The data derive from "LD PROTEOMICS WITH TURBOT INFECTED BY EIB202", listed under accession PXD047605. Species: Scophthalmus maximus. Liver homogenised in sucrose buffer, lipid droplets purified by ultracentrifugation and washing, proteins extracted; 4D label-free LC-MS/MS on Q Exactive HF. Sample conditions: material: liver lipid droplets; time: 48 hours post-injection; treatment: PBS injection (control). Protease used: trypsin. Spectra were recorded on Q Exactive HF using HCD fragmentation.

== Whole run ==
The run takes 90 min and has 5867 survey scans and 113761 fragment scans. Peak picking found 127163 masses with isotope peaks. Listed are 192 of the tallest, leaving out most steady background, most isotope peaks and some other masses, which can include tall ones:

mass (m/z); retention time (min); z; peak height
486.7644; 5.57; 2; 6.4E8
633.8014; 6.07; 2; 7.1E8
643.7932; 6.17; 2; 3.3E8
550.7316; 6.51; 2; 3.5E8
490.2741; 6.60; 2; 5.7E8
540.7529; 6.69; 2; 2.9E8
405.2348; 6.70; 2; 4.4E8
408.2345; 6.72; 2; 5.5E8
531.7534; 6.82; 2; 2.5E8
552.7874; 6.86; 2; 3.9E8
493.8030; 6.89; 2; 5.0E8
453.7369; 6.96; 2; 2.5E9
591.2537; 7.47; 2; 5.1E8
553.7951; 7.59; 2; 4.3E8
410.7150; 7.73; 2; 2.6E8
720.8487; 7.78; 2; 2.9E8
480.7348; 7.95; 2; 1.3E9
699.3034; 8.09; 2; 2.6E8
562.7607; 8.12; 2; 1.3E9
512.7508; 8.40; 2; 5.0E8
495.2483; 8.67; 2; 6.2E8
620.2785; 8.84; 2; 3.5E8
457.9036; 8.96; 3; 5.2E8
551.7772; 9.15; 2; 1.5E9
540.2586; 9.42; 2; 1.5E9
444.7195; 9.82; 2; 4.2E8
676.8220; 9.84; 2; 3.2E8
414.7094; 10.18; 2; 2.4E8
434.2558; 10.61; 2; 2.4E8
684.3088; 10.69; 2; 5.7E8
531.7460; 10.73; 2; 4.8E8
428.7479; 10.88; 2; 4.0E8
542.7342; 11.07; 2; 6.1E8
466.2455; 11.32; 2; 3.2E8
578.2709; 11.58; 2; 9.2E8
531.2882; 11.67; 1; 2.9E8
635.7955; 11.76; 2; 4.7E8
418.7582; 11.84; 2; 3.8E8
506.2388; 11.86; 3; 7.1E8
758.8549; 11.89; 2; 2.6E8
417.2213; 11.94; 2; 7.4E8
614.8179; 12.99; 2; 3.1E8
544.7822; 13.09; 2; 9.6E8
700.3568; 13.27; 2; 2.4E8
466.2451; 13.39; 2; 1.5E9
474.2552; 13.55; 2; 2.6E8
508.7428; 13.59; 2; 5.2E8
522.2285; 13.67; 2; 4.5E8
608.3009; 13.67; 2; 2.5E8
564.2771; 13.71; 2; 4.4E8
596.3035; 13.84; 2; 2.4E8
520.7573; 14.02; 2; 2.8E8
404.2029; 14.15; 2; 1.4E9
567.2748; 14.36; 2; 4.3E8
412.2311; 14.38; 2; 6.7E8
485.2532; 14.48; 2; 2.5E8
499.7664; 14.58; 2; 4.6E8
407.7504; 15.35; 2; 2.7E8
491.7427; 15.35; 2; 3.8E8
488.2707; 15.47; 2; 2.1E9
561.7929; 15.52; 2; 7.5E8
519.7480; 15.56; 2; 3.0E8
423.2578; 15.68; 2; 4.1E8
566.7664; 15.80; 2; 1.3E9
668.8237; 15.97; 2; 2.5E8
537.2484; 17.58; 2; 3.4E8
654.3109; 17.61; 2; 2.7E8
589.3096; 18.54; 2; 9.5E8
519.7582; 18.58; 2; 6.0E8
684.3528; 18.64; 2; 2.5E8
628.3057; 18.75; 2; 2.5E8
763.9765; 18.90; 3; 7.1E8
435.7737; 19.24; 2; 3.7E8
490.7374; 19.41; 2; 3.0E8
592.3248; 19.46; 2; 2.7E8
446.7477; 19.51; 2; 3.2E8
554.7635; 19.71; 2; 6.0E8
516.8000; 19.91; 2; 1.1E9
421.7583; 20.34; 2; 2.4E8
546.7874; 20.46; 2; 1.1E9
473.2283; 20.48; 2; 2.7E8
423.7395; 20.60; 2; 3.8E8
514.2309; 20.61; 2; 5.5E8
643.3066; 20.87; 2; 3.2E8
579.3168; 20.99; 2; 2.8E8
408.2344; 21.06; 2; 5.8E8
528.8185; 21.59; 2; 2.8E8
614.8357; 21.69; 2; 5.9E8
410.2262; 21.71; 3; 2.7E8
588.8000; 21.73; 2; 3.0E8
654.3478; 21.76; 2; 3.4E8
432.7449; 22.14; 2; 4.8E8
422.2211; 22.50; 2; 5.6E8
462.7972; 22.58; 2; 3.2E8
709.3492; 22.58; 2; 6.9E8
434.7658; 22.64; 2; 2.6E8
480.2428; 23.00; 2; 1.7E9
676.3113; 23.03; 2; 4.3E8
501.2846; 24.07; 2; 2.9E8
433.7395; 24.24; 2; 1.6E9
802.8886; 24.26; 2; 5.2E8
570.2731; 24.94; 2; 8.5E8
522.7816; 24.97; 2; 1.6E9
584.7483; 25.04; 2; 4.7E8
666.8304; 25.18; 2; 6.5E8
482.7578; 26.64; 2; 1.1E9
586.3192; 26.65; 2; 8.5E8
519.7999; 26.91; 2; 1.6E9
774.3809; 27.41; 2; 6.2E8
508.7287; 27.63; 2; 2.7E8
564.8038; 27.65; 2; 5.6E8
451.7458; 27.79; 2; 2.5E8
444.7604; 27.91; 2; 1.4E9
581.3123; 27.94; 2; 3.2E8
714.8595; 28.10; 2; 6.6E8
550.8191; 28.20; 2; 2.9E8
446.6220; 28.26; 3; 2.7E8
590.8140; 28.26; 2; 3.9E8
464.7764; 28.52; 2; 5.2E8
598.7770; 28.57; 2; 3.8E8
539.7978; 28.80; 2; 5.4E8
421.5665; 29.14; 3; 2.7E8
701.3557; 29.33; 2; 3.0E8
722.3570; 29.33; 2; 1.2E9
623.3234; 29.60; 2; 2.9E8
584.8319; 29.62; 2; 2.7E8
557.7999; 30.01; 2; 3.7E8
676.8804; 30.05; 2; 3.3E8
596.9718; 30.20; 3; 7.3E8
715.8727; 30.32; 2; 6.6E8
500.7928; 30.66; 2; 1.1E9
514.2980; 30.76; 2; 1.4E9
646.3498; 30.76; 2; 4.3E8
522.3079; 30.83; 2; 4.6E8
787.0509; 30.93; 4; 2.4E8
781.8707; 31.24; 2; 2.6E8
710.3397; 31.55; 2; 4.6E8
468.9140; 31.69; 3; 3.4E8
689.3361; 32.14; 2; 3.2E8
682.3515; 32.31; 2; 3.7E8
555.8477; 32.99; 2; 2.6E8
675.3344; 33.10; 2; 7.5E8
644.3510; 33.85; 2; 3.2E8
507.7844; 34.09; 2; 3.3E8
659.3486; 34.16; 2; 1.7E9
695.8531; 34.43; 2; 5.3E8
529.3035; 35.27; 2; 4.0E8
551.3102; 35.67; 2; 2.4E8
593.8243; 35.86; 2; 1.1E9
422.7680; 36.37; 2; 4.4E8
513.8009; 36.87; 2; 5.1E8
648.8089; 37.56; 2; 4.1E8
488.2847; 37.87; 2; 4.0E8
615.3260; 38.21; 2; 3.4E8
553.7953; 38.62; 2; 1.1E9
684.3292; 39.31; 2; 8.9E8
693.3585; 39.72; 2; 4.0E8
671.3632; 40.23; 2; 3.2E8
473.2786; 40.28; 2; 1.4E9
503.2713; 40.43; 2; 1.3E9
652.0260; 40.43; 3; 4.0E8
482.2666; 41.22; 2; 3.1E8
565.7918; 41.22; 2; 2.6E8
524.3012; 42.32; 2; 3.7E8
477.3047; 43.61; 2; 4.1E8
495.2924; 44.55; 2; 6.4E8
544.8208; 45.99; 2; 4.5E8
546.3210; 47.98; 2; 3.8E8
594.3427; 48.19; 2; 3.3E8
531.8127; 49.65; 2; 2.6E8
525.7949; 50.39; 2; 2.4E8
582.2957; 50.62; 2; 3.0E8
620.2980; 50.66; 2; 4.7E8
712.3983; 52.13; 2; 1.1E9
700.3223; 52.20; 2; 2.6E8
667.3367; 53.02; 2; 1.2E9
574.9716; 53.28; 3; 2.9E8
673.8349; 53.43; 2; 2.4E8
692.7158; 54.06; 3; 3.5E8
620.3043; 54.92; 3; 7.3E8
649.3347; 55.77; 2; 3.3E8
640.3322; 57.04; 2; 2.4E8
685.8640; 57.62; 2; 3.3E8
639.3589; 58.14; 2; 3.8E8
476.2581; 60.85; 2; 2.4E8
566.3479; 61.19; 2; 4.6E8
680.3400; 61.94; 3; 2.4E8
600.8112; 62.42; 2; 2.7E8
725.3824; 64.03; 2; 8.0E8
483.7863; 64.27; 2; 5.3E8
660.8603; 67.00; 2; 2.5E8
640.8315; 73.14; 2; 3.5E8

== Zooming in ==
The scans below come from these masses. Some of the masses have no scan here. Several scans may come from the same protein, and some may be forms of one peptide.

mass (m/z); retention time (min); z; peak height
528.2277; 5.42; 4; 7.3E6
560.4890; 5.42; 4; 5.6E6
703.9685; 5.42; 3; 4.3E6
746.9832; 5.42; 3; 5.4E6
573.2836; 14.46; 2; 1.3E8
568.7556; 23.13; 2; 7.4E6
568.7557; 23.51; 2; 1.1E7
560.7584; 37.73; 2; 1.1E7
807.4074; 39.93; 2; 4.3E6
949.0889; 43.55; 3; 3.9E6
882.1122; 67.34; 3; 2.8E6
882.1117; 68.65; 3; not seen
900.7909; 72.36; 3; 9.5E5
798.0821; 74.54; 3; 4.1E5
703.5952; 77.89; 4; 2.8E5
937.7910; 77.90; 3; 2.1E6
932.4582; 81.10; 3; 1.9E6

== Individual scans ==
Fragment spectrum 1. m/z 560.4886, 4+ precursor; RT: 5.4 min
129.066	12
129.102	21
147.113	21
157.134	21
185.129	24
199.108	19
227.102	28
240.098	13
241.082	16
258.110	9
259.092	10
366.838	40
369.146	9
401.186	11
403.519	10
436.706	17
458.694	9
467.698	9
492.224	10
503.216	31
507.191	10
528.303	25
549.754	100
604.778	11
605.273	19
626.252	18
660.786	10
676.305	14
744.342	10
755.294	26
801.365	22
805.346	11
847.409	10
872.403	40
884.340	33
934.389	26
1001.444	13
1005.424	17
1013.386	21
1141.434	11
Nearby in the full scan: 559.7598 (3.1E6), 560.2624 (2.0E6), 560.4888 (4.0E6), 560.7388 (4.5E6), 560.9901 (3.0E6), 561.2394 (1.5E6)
Interpretation: GSHSQEEEEQPEAGGC(cam)THAAK - 0.99
Annotated peaks: y11++ 549.754 | y9 872.403 | y11+++ 366.838 | b8 884.340 | internal-PE 227.102 | b7 755.294 | y8 801.365 | y1 147.113 | y1-H2O 129.102 | b9 1013.386 | y12-NH3++ 605.273 | internal-PE-CO 199.108 | b6 626.252 | y9++ 436.706 | internal-EE-H2O 241.082 | internal-QE-H2O 240.098 | y10 1001.444 | internal-AG 129.066 | y12-H2O++ 604.778 | b10 1141.434 | y8++ 401.186 | y7 744.342 | internal-EE 259.092 | b9++ 507.191 | y10-H2O++ 492.224 | b4 369.146 | internal-QE 258.110
Looks chimeric with: IAEEHYNDK [z=2] - b2 185.129 | y5 676.305 | y6 805.346 | y7 934.389 | y8 1005.424

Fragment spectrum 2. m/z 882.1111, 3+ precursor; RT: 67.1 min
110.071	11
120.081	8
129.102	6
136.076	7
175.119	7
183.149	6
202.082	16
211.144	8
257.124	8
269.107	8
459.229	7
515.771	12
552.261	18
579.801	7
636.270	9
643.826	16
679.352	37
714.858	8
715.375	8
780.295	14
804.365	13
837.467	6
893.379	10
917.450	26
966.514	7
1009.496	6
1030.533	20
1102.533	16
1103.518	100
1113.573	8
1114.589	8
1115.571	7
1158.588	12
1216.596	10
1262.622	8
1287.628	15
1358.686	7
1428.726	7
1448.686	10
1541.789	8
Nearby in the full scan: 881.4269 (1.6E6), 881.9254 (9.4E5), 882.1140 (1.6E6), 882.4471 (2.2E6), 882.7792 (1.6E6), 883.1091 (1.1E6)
Interpretation: HNAPDTPALLQQAALPLLTN(deam)DNC(cam)R - 0.70 / HNAPDTPALLQQAALPLLTNDN(deam)C(cam)R - 0.25
The site of the modification is ambiguous.
Annotated peaks, assuming the first: y9 1103.518 | b13++ 679.352 | b9 917.450 | b10 1030.533 | y9++ 552.261 | b12++ 643.826 | y11 1287.628 | y6 780.295 | b8 804.365 | b10++ 515.771 | b11 1158.588 | imm H 110.071 | y10 1216.596 | y7 893.379 | b6 636.270 | internal-QQ 257.124 | b15 1541.789 | internal-LP 211.144 | b14++ 714.858 | y12 1358.686 | b11++ 579.801 | b14 1428.726 | y1 175.119 | b9++ 459.229 | internal-LP-CO 183.149

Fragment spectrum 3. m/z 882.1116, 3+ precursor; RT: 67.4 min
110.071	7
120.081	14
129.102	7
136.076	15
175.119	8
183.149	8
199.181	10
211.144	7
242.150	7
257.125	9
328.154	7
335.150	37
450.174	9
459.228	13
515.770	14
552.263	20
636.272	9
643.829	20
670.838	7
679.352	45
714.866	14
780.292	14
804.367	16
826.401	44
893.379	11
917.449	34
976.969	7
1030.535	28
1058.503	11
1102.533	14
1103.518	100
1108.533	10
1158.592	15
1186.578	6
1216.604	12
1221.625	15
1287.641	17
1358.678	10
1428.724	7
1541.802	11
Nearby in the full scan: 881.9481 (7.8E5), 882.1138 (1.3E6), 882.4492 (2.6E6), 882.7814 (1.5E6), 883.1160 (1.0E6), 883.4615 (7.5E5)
Interpretation: HNAPDTPALLQQAALPLLTNDN(deam)C(cam)R - 0.99
Annotated peaks: y9 1103.518 | b13++ 679.352 | y2 335.150 | b9 917.449 | b10 1030.535 | b12++ 643.829 | y9++ 552.263 | y11 1287.641 | b8 804.367 | b11 1158.592 | b10++ 515.770 | y6 780.292 | b14++ 714.866 | b9++ 459.228 | y10 1216.604 | b15 1541.802 | y7 893.379 | y12 1358.678 | internal-QQ 257.125 | y3 450.174 | b6 636.272 | internal-LP-CO 183.149 | y1 175.119 | internal-LP 211.144 | imm H 110.071 | internal-LQ 242.150 | b13-NH3++ 670.838 | b14 1428.724

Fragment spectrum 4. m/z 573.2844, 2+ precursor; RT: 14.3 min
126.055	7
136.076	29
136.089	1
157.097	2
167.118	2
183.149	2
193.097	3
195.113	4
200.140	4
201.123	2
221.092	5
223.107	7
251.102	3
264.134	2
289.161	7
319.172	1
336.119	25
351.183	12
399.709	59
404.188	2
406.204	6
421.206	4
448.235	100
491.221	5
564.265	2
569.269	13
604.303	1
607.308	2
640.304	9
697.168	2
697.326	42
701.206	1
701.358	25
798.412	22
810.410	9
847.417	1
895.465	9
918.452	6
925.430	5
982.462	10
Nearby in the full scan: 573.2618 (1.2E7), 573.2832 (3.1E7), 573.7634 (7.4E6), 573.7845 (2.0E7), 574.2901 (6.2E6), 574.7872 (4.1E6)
Interpretation: YSPPPISN(deam)GGR - 0.99
Annotated peaks: y9++ 448.235 | y8++ 399.709 | imm Y 136.076 | y7 701.358 | y8 798.412 | y7++ 351.183 | y9 895.465 | y3 289.161 | a2 223.107 | y5 491.221 | internal-PP 195.113 | b2 251.102 | y4 404.188 | internal-IS 201.123 | internal-PP-CO 167.118 | internal-PPPISN(deam) 607.308 | y6 604.303

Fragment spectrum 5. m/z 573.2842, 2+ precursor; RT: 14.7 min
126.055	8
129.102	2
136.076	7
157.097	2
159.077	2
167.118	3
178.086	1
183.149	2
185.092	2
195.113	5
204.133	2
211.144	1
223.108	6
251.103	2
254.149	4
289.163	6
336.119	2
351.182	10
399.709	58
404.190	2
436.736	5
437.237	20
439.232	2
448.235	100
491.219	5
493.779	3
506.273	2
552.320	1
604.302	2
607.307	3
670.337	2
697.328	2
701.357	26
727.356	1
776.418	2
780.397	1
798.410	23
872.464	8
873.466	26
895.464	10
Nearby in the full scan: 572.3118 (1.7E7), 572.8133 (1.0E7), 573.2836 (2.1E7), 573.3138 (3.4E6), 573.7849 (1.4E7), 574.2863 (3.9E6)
Same precursor as scan 4 and at about the same time. The peaks in common include scan 4's y5, y6, y7, y7++, y8, y8++, y9 and y9++.
Interpretation: YSPPPISN(deam)GGR - 0.99
Annotated peaks: y9++ 448.235 | y8++ 399.709 | y7 701.357 | y8 798.410 | y9 895.464 | y7++ 351.182 | imm Y 136.076 | y3 289.163 | a2 223.108 | internal-PP 195.113 | y5 491.219 | internal-PP-CO 167.118 | internal-PPPISN(deam) 607.307 | internal-PI-CO 183.149 | internal-SP 185.092 | b2 251.103 | y4 404.190 | y9-H2O++ 439.232 | internal-SP-CO 157.097 | y6 604.302 | internal-PI 211.144 | y8-H2O 780.397

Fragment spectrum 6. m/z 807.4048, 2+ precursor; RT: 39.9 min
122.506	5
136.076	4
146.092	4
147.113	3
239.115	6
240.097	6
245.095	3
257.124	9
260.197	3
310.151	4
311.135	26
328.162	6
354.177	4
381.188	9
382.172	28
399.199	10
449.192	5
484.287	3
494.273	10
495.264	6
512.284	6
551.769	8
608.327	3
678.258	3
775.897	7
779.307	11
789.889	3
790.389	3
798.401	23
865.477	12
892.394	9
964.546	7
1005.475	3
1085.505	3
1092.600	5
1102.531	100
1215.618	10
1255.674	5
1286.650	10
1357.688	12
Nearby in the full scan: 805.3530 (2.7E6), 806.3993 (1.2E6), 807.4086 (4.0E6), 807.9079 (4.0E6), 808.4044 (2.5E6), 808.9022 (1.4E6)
Interpretation: QQAALPLLTNDNC(cam)R - 0.99
Annotated peaks: y9 1102.531 | b4-NH3 382.172 | b3-NH3 311.135 | prec-H2O++ 798.401 | y12 1357.688 | y6 779.307 | y10 1215.618 | b5-H2O 494.273 | b4 399.199 | y11 1286.650 | b4-H2O 381.188 | b2 257.124 | y7 892.394 | y9++ 551.769 | b5 512.284 | b2-NH3 240.097 | b2-H2O 239.115 | b3 328.162 | y3 449.192 | b3-H2O 310.151 | y8 1005.475 | y9-NH3 1085.505 | y5 678.258 | a5 484.287

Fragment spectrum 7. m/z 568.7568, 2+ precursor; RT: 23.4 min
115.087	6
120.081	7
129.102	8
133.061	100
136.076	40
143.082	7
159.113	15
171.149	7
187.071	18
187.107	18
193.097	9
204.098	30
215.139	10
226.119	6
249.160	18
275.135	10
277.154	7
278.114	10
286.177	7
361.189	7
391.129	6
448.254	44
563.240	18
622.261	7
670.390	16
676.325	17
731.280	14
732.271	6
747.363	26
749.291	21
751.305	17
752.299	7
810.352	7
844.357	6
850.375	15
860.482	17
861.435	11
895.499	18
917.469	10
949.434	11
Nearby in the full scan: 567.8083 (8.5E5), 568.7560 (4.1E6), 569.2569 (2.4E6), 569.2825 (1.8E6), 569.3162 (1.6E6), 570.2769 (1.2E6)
Interpretation: AWM(ox)DQTIAAN - 0.90
Annotated peaks: y1 133.061 | y2 204.098 | b6 749.291 | y2-NH3 187.071 | b6-H2O 731.280 | y3 275.135 | internal-TIA 286.177 | internal-M(ox)DQ 391.129 | b7-H2O 844.357 | b6-NH3 732.271

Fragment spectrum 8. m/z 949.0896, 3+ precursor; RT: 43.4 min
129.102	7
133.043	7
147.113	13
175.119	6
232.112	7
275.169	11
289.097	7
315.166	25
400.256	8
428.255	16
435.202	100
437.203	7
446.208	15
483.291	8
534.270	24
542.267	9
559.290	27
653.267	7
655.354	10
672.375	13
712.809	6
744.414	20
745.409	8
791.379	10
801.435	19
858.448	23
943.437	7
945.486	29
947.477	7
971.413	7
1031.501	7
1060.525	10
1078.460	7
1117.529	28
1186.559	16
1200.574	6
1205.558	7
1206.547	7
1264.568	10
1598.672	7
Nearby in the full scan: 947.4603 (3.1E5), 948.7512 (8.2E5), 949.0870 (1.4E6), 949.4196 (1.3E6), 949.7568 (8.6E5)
Interpretation: ISNLMIC(cam)AGASGASSC(cam)M(ox)GDSGGPLVC(cam)QK with an M+1 precursor - 0.99
Annotated peaks: y3 435.202 | y9 945.486 | y11 1117.529 | b5 559.290 | b3 315.166 | y4 534.270 | y8 858.448 | y6 744.414 | y7 801.435 | b4 428.255 | internal-SNLM 446.208 | y1 147.113 | b6 672.375 | y2 275.169 | y10 1060.525 | y12 1264.568 | b6-NH3 655.354 | b5-NH3 542.267 | a4 400.256 | imm C(cam) 133.043 | y1-H2O 129.102 | b10 1031.501 | b9-NH3 943.437 | internal-C(cam)Q 289.097 | y20++ 971.413 | y15 1598.672 | y12-CH4SO 1200.574 | y13++ 712.809

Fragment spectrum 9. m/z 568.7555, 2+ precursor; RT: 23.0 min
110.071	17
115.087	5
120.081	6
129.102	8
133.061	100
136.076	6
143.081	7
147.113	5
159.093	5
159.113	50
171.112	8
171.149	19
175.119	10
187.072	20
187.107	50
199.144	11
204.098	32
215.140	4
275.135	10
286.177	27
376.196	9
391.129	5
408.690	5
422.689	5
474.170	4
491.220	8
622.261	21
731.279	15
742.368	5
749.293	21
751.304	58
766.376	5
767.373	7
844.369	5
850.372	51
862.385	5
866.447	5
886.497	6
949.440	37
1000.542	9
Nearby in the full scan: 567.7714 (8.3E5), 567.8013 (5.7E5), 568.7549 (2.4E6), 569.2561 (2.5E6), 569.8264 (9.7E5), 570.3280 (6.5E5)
The same precursor as scan 7 and at about the same time. The peaks in common include that scan's b6, y1, y2 and y3.
Interpretation: AWM(ox)DQTIAAN - 0.90
Annotated peaks: y1 133.061 | y2 204.098 | internal-TIA 286.177 | b6 749.293 | y2-NH3 187.072 | b6-H2O 731.279 | y3 275.135 | b7-H2O 844.369 | internal-M(ox)DQ 391.129 | b7 862.385 | imm W 159.093

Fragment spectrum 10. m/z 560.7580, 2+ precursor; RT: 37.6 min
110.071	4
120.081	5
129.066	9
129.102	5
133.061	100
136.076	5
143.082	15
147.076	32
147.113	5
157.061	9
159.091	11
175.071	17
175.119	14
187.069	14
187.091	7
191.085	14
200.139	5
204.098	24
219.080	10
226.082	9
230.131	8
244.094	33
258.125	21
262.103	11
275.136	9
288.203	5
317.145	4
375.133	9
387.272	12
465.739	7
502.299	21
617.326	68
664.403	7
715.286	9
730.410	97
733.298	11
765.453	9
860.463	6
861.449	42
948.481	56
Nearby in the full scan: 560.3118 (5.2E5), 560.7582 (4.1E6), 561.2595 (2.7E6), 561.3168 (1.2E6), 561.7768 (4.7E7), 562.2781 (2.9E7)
Compared with scan 9, the neutral mass is about 15.99 Da lighter. Recurring here: that scan's y1, y2 and y3. Shifted by that mass: scan 9's b6 to 733.298.
Interpretation: AWMDQTIAAN - 0.99
Annotated peaks: y1 133.061 | y6 617.326 | y2 204.098 | b2 258.125 | y2-NH3 187.069 | imm W 159.091 | b6 733.298 | internal-MDQ 375.133 | b6-H2O 715.286 | y3 275.136 | a2 230.131

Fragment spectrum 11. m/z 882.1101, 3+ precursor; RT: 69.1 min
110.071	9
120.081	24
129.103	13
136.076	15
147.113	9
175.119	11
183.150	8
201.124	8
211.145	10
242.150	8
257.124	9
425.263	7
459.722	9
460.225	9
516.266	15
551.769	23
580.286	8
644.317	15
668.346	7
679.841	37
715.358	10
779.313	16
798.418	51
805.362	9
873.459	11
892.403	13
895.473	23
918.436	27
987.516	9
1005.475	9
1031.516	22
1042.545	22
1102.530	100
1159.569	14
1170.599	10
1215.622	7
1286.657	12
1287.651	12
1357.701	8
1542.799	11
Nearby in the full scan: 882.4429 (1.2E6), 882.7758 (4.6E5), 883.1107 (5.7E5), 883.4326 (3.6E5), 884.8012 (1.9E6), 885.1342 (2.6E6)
Compared with scan 6, the neutral mass is about 1030.51 Da heavier. The peaks in common include scan 6's y6, y7, y8, y9, y9++, y10, y11 and y12. Shifted by that mass: scan 6's b2 to 1287.651 (b12 here), b5 to 1542.799 (b15 here).
Interpretation: HN(deam)APDTPALLQQAALPLLTNDNC(cam)R - 0.90
Annotated peaks: y9 1102.530 | b13++ 679.841 | b9 918.436 | y9++ 551.769 | b10 1031.516 | y6 779.313 | b10++ 516.266 | b12++ 644.317 | b11 1159.569 | y7 892.403 | b12 1287.651 | y11 1286.657 | b15 1542.799 | y1 175.119 | internal-LP 211.145 | b14++ 715.358 | b8 805.362 | imm H 110.071 | b9++ isotope 460.225 | internal-QQ 257.124 | b9++ 459.722 | y8 1005.475 | internal-LQ 242.150 | b11++ 580.286 | internal-LP-CO 183.150 | y12 1357.701 | y10 1215.622

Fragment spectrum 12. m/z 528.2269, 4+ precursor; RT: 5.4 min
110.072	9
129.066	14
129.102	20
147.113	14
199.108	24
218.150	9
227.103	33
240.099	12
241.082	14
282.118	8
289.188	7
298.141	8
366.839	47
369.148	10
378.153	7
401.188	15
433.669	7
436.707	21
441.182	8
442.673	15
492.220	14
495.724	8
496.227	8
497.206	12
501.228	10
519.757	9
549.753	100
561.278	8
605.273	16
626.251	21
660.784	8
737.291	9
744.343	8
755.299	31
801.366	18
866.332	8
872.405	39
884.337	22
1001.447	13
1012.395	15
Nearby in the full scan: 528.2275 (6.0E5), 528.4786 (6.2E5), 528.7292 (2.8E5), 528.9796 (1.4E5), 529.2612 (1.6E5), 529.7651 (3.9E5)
Interpretation: GSHSQEEEQPEAGGC(cam)THAAK - 0.99
Annotated peaks: y11++ 549.753 | y11+++ 366.839 | y9 872.405 | internal-PE 227.103 | b7 755.299 | internal-PE-CO 199.108 | b8 884.337 | b6 626.251 | y9++ 436.707 | y1-H2O 129.102 | y8 801.366 | y12-NH3++ 605.273 | y8++ 401.188 | b9 1012.395 | b8++ 442.673 | y10-H2O++ 492.220 | internal-AG 129.066 | y1 147.113 | y10 1001.447 | b5 497.206 | b4 369.148 | y10++ 501.228 | imm H 110.072 | b7-H2O 737.291 | y2 218.150 | b3 282.118 | y7 744.343 | internal-PEA 298.141 | b8-H2O 866.332 | b7++ 378.153 | b8-H2O++ 433.669 | y3 289.188

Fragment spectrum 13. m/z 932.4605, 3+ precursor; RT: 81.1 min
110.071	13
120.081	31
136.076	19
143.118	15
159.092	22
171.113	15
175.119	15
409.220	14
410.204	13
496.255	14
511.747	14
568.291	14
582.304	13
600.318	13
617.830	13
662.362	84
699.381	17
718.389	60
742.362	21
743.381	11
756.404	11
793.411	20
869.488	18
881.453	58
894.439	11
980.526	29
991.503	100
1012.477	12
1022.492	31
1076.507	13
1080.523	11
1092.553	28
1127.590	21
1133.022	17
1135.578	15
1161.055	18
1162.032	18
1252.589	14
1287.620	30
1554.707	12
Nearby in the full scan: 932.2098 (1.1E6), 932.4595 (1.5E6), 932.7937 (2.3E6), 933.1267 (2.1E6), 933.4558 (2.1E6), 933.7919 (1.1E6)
Interpretation: AGAWTLVGIVSWGSGTC(cam)TPTMPGVYAR - 0.99
Annotated peaks: y9 991.503 | y6 662.362 | y10 1092.553 | imm W 159.092 | y7 793.411 | imm Y 136.076 | b9 869.488 | b7 699.381 | internal-GI-CO 143.118 | internal-GI 171.113 | y1 175.119 | y9++ 496.255 | y3 409.220 | y11 1252.589 | b6 600.318 | b6-H2O 582.304 | y15 1554.707 | b8 756.404
Looks chimeric with: YFAGNLASGGAAGATSLC(cam)FVYPLDFAR [z=3] - y6 718.389 | y7 881.453 | y8 980.526 | y9 1127.590 | y10 1287.620

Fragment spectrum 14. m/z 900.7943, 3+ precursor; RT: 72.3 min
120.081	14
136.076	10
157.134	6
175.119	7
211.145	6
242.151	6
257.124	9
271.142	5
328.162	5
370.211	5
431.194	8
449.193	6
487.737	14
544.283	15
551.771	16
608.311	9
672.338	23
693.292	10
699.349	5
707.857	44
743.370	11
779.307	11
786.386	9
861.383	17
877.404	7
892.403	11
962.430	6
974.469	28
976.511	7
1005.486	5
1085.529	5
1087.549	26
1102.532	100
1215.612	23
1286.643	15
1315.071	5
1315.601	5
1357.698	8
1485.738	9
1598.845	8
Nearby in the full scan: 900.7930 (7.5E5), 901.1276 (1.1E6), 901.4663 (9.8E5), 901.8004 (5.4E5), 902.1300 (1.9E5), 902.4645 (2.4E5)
Interpretation: H(cam)NAPDTPALLQQAALPLLTNDNC(cam)R - 0.35 / (cam)-HNAPDTPALLQQAALPLLTNDNC(cam)R - 0.25 / none of these - 0.40
The site of the modification is ambiguous.
Annotated peaks, assuming the first: y9 1102.532 | b13++ 707.857 | b9 974.469 | b10 1087.549 | b12++ 672.338 | b11 1215.612 | b8 861.383 | y9++ 551.771 | b10++ 544.283 | y11 1286.643 | b9++ 487.737 | b14++ 743.370 | y6 779.307 | y7 892.403 | b6 693.292 | b14 1485.738 | b11++ 608.311 | internal-QQ 257.124 | b8++ 431.194 | b15 1598.845 | y12 1357.698 | y1 175.119 | internal-LQ 242.151 | internal-LP 211.145 | y3 449.193 | b13-NH3++ 699.349 | y8 1005.486 | internal-QQA 328.162 | internal-LQQ 370.211 | internal-QAA 271.142

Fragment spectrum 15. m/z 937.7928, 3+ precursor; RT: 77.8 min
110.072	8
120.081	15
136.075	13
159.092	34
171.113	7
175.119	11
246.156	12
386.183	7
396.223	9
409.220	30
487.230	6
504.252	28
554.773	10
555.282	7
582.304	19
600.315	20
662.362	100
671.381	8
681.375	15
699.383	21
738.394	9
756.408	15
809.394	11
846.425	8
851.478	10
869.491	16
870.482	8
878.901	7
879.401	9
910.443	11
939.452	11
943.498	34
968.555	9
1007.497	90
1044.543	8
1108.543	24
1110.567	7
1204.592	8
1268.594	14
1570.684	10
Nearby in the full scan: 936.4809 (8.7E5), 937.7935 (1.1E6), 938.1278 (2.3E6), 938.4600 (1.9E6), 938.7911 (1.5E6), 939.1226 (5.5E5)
Against scan 13, the neutral mass is about 16.00 Da heavier. Shared peaks include that scan's b6, b7, b8, b9, y1, y3 and y6. Moved by the same mass, divided by the ion's charge: scan 13's y7 to 809.394, y9 to 1007.497, y9++ to 504.252, y10 to 1108.543, y15 to 1570.684.
Interpretation: AGAWTLVGIVSWGSGTC(cam)TPTM(ox)PGVYAR - 0.99
Annotated peaks: y6 662.362 | y9 1007.497 | y9-CH4SO 943.498 | imm W 159.092 | y3 409.220 | y9++ 504.252 | y10 1108.543 | b7 699.383 | b6 600.315 | b6-H2O 582.304 | b9 869.491 | b7-H2O 681.375 | b8 756.408 | imm Y 136.075 | y2 246.156 | y8 910.443 | y1 175.119 | y7 809.394 | y10++ 554.773 | y15 1570.684 | b9-H2O 851.478 | b8-H2O 738.394 | b10 968.555 | y16++ isotope 879.401 | y10-CH4SO 1044.543 | y23-H2O++ 1204.592 | b4 386.183 | y16++ 878.901 | internal-GI 171.113 | b5 487.230

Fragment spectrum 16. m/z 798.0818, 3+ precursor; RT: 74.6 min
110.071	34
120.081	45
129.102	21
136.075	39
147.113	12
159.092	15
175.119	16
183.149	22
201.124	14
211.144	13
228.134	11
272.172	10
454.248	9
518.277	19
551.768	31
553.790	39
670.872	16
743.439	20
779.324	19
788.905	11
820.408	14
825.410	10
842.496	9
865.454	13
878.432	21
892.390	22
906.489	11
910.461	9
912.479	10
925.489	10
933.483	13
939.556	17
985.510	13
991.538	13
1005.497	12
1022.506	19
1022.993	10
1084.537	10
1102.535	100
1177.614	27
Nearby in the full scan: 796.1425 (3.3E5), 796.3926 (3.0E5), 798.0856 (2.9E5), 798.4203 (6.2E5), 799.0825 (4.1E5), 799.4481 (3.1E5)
Against scan 6, the neutral mass is about 778.43 Da heavier. Recurring here: that scan's y6, y7, y8, y9 and y9++. Moved by the same mass: that scan's b4 to 1177.614 (b12 here).
Interpretation: APDTPALLQQAALPLLTNDNC(cam)R - 0.90
Annotated peaks: y9 1102.535 | y9++ 551.768 | b12 1177.614 | y7 892.390 | y6 779.324 | y1 175.119 | y8 1005.497 | y9-H2O 1084.537

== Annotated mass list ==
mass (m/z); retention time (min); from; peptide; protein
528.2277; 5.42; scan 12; GSHSQEEEQPEAGGC(cam)THAAK; Fibrinogen beta chain (A0A6A4S8Q9)
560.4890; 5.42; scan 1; GSHSQEEEEQPEAGGC(cam)THAAK; a variant or close relative of Fibrinogen beta chain (A0A6A4S8Q9)
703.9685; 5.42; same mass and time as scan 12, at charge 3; GSHSQEEEQPEAGGC(cam)THAAK; Fibrinogen beta chain (A0A6A4S8Q9)
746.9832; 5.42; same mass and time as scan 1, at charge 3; GSHSQEEEEQPEAGGC(cam)THAAK; a variant or close relative of Fibrinogen beta chain (A0A6A4S8Q9)
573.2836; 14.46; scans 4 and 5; YSPPPISN(deam)GGR; Fibrinogen beta chain (A0A6A4S8Q9)
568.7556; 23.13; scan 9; AWM(ox)DQTIAAN; chymotrypsin (A0A8D2ZTJ8)
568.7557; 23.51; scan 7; AWM(ox)DQTIAAN; chymotrypsin (A0A8D2ZTJ8)
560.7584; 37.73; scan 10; AWMDQTIAAN; chymotrypsin (A0A8D2ZTJ8)
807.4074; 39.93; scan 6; QQAALPLLTNDNC(cam)R; chymotrypsin (A0A8D2ZTJ8)
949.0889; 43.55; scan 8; ISNLMIC(cam)AGASGASSC(cam)M(ox)GDSGGPLVC(cam)QK with an M+1 precursor; chymotrypsin (A0A8D2ZTJ8)
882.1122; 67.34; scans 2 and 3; HNAPDTPALLQQAALPLLTNDN(deam)C(cam)R; chymotrypsin (A0A8D2ZTJ8)
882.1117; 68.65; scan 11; HN(deam)APDTPALLQQAALPLLTNDNC(cam)R; chymotrypsin (A0A8D2ZTJ8)
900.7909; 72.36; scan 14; H(cam)NAPDTPALLQQAALPLLTNDNC(cam)R (only a guess); chymotrypsin (A0A8D2ZTJ8), if the peptide is right
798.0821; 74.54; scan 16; APDTPALLQQAALPLLTNDNC(cam)R; chymotrypsin (A0A8D2ZTJ8)
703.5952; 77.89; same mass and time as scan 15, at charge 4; AGAWTLVGIVSWGSGTC(cam)TPTM(ox)PGVYAR; chymotrypsin (A0A8D2ZTJ8)
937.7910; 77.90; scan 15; AGAWTLVGIVSWGSGTC(cam)TPTM(ox)PGVYAR; chymotrypsin (A0A8D2ZTJ8)
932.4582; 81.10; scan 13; AGAWTLVGIVSWGSGTC(cam)TPTMPGVYAR; chymotrypsin (A0A8D2ZTJ8)

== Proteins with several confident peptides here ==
- Scans 1, 4, 5 and 12: 3 peptides of Fibrinogen beta chain (F2P81_018044, A0A6A4S8Q9) or of its close relatives.
- Scans 2, 3, 6, 7, 8, 9, 10, 11, 13, 15 and 16: 6 peptides of chymotrypsin (A0A8D2ZTJ8). These scans cover residues 1531-1554, 1561-1615 and 1621-1630 of its 1630 residues. Scan 14 may belong here too.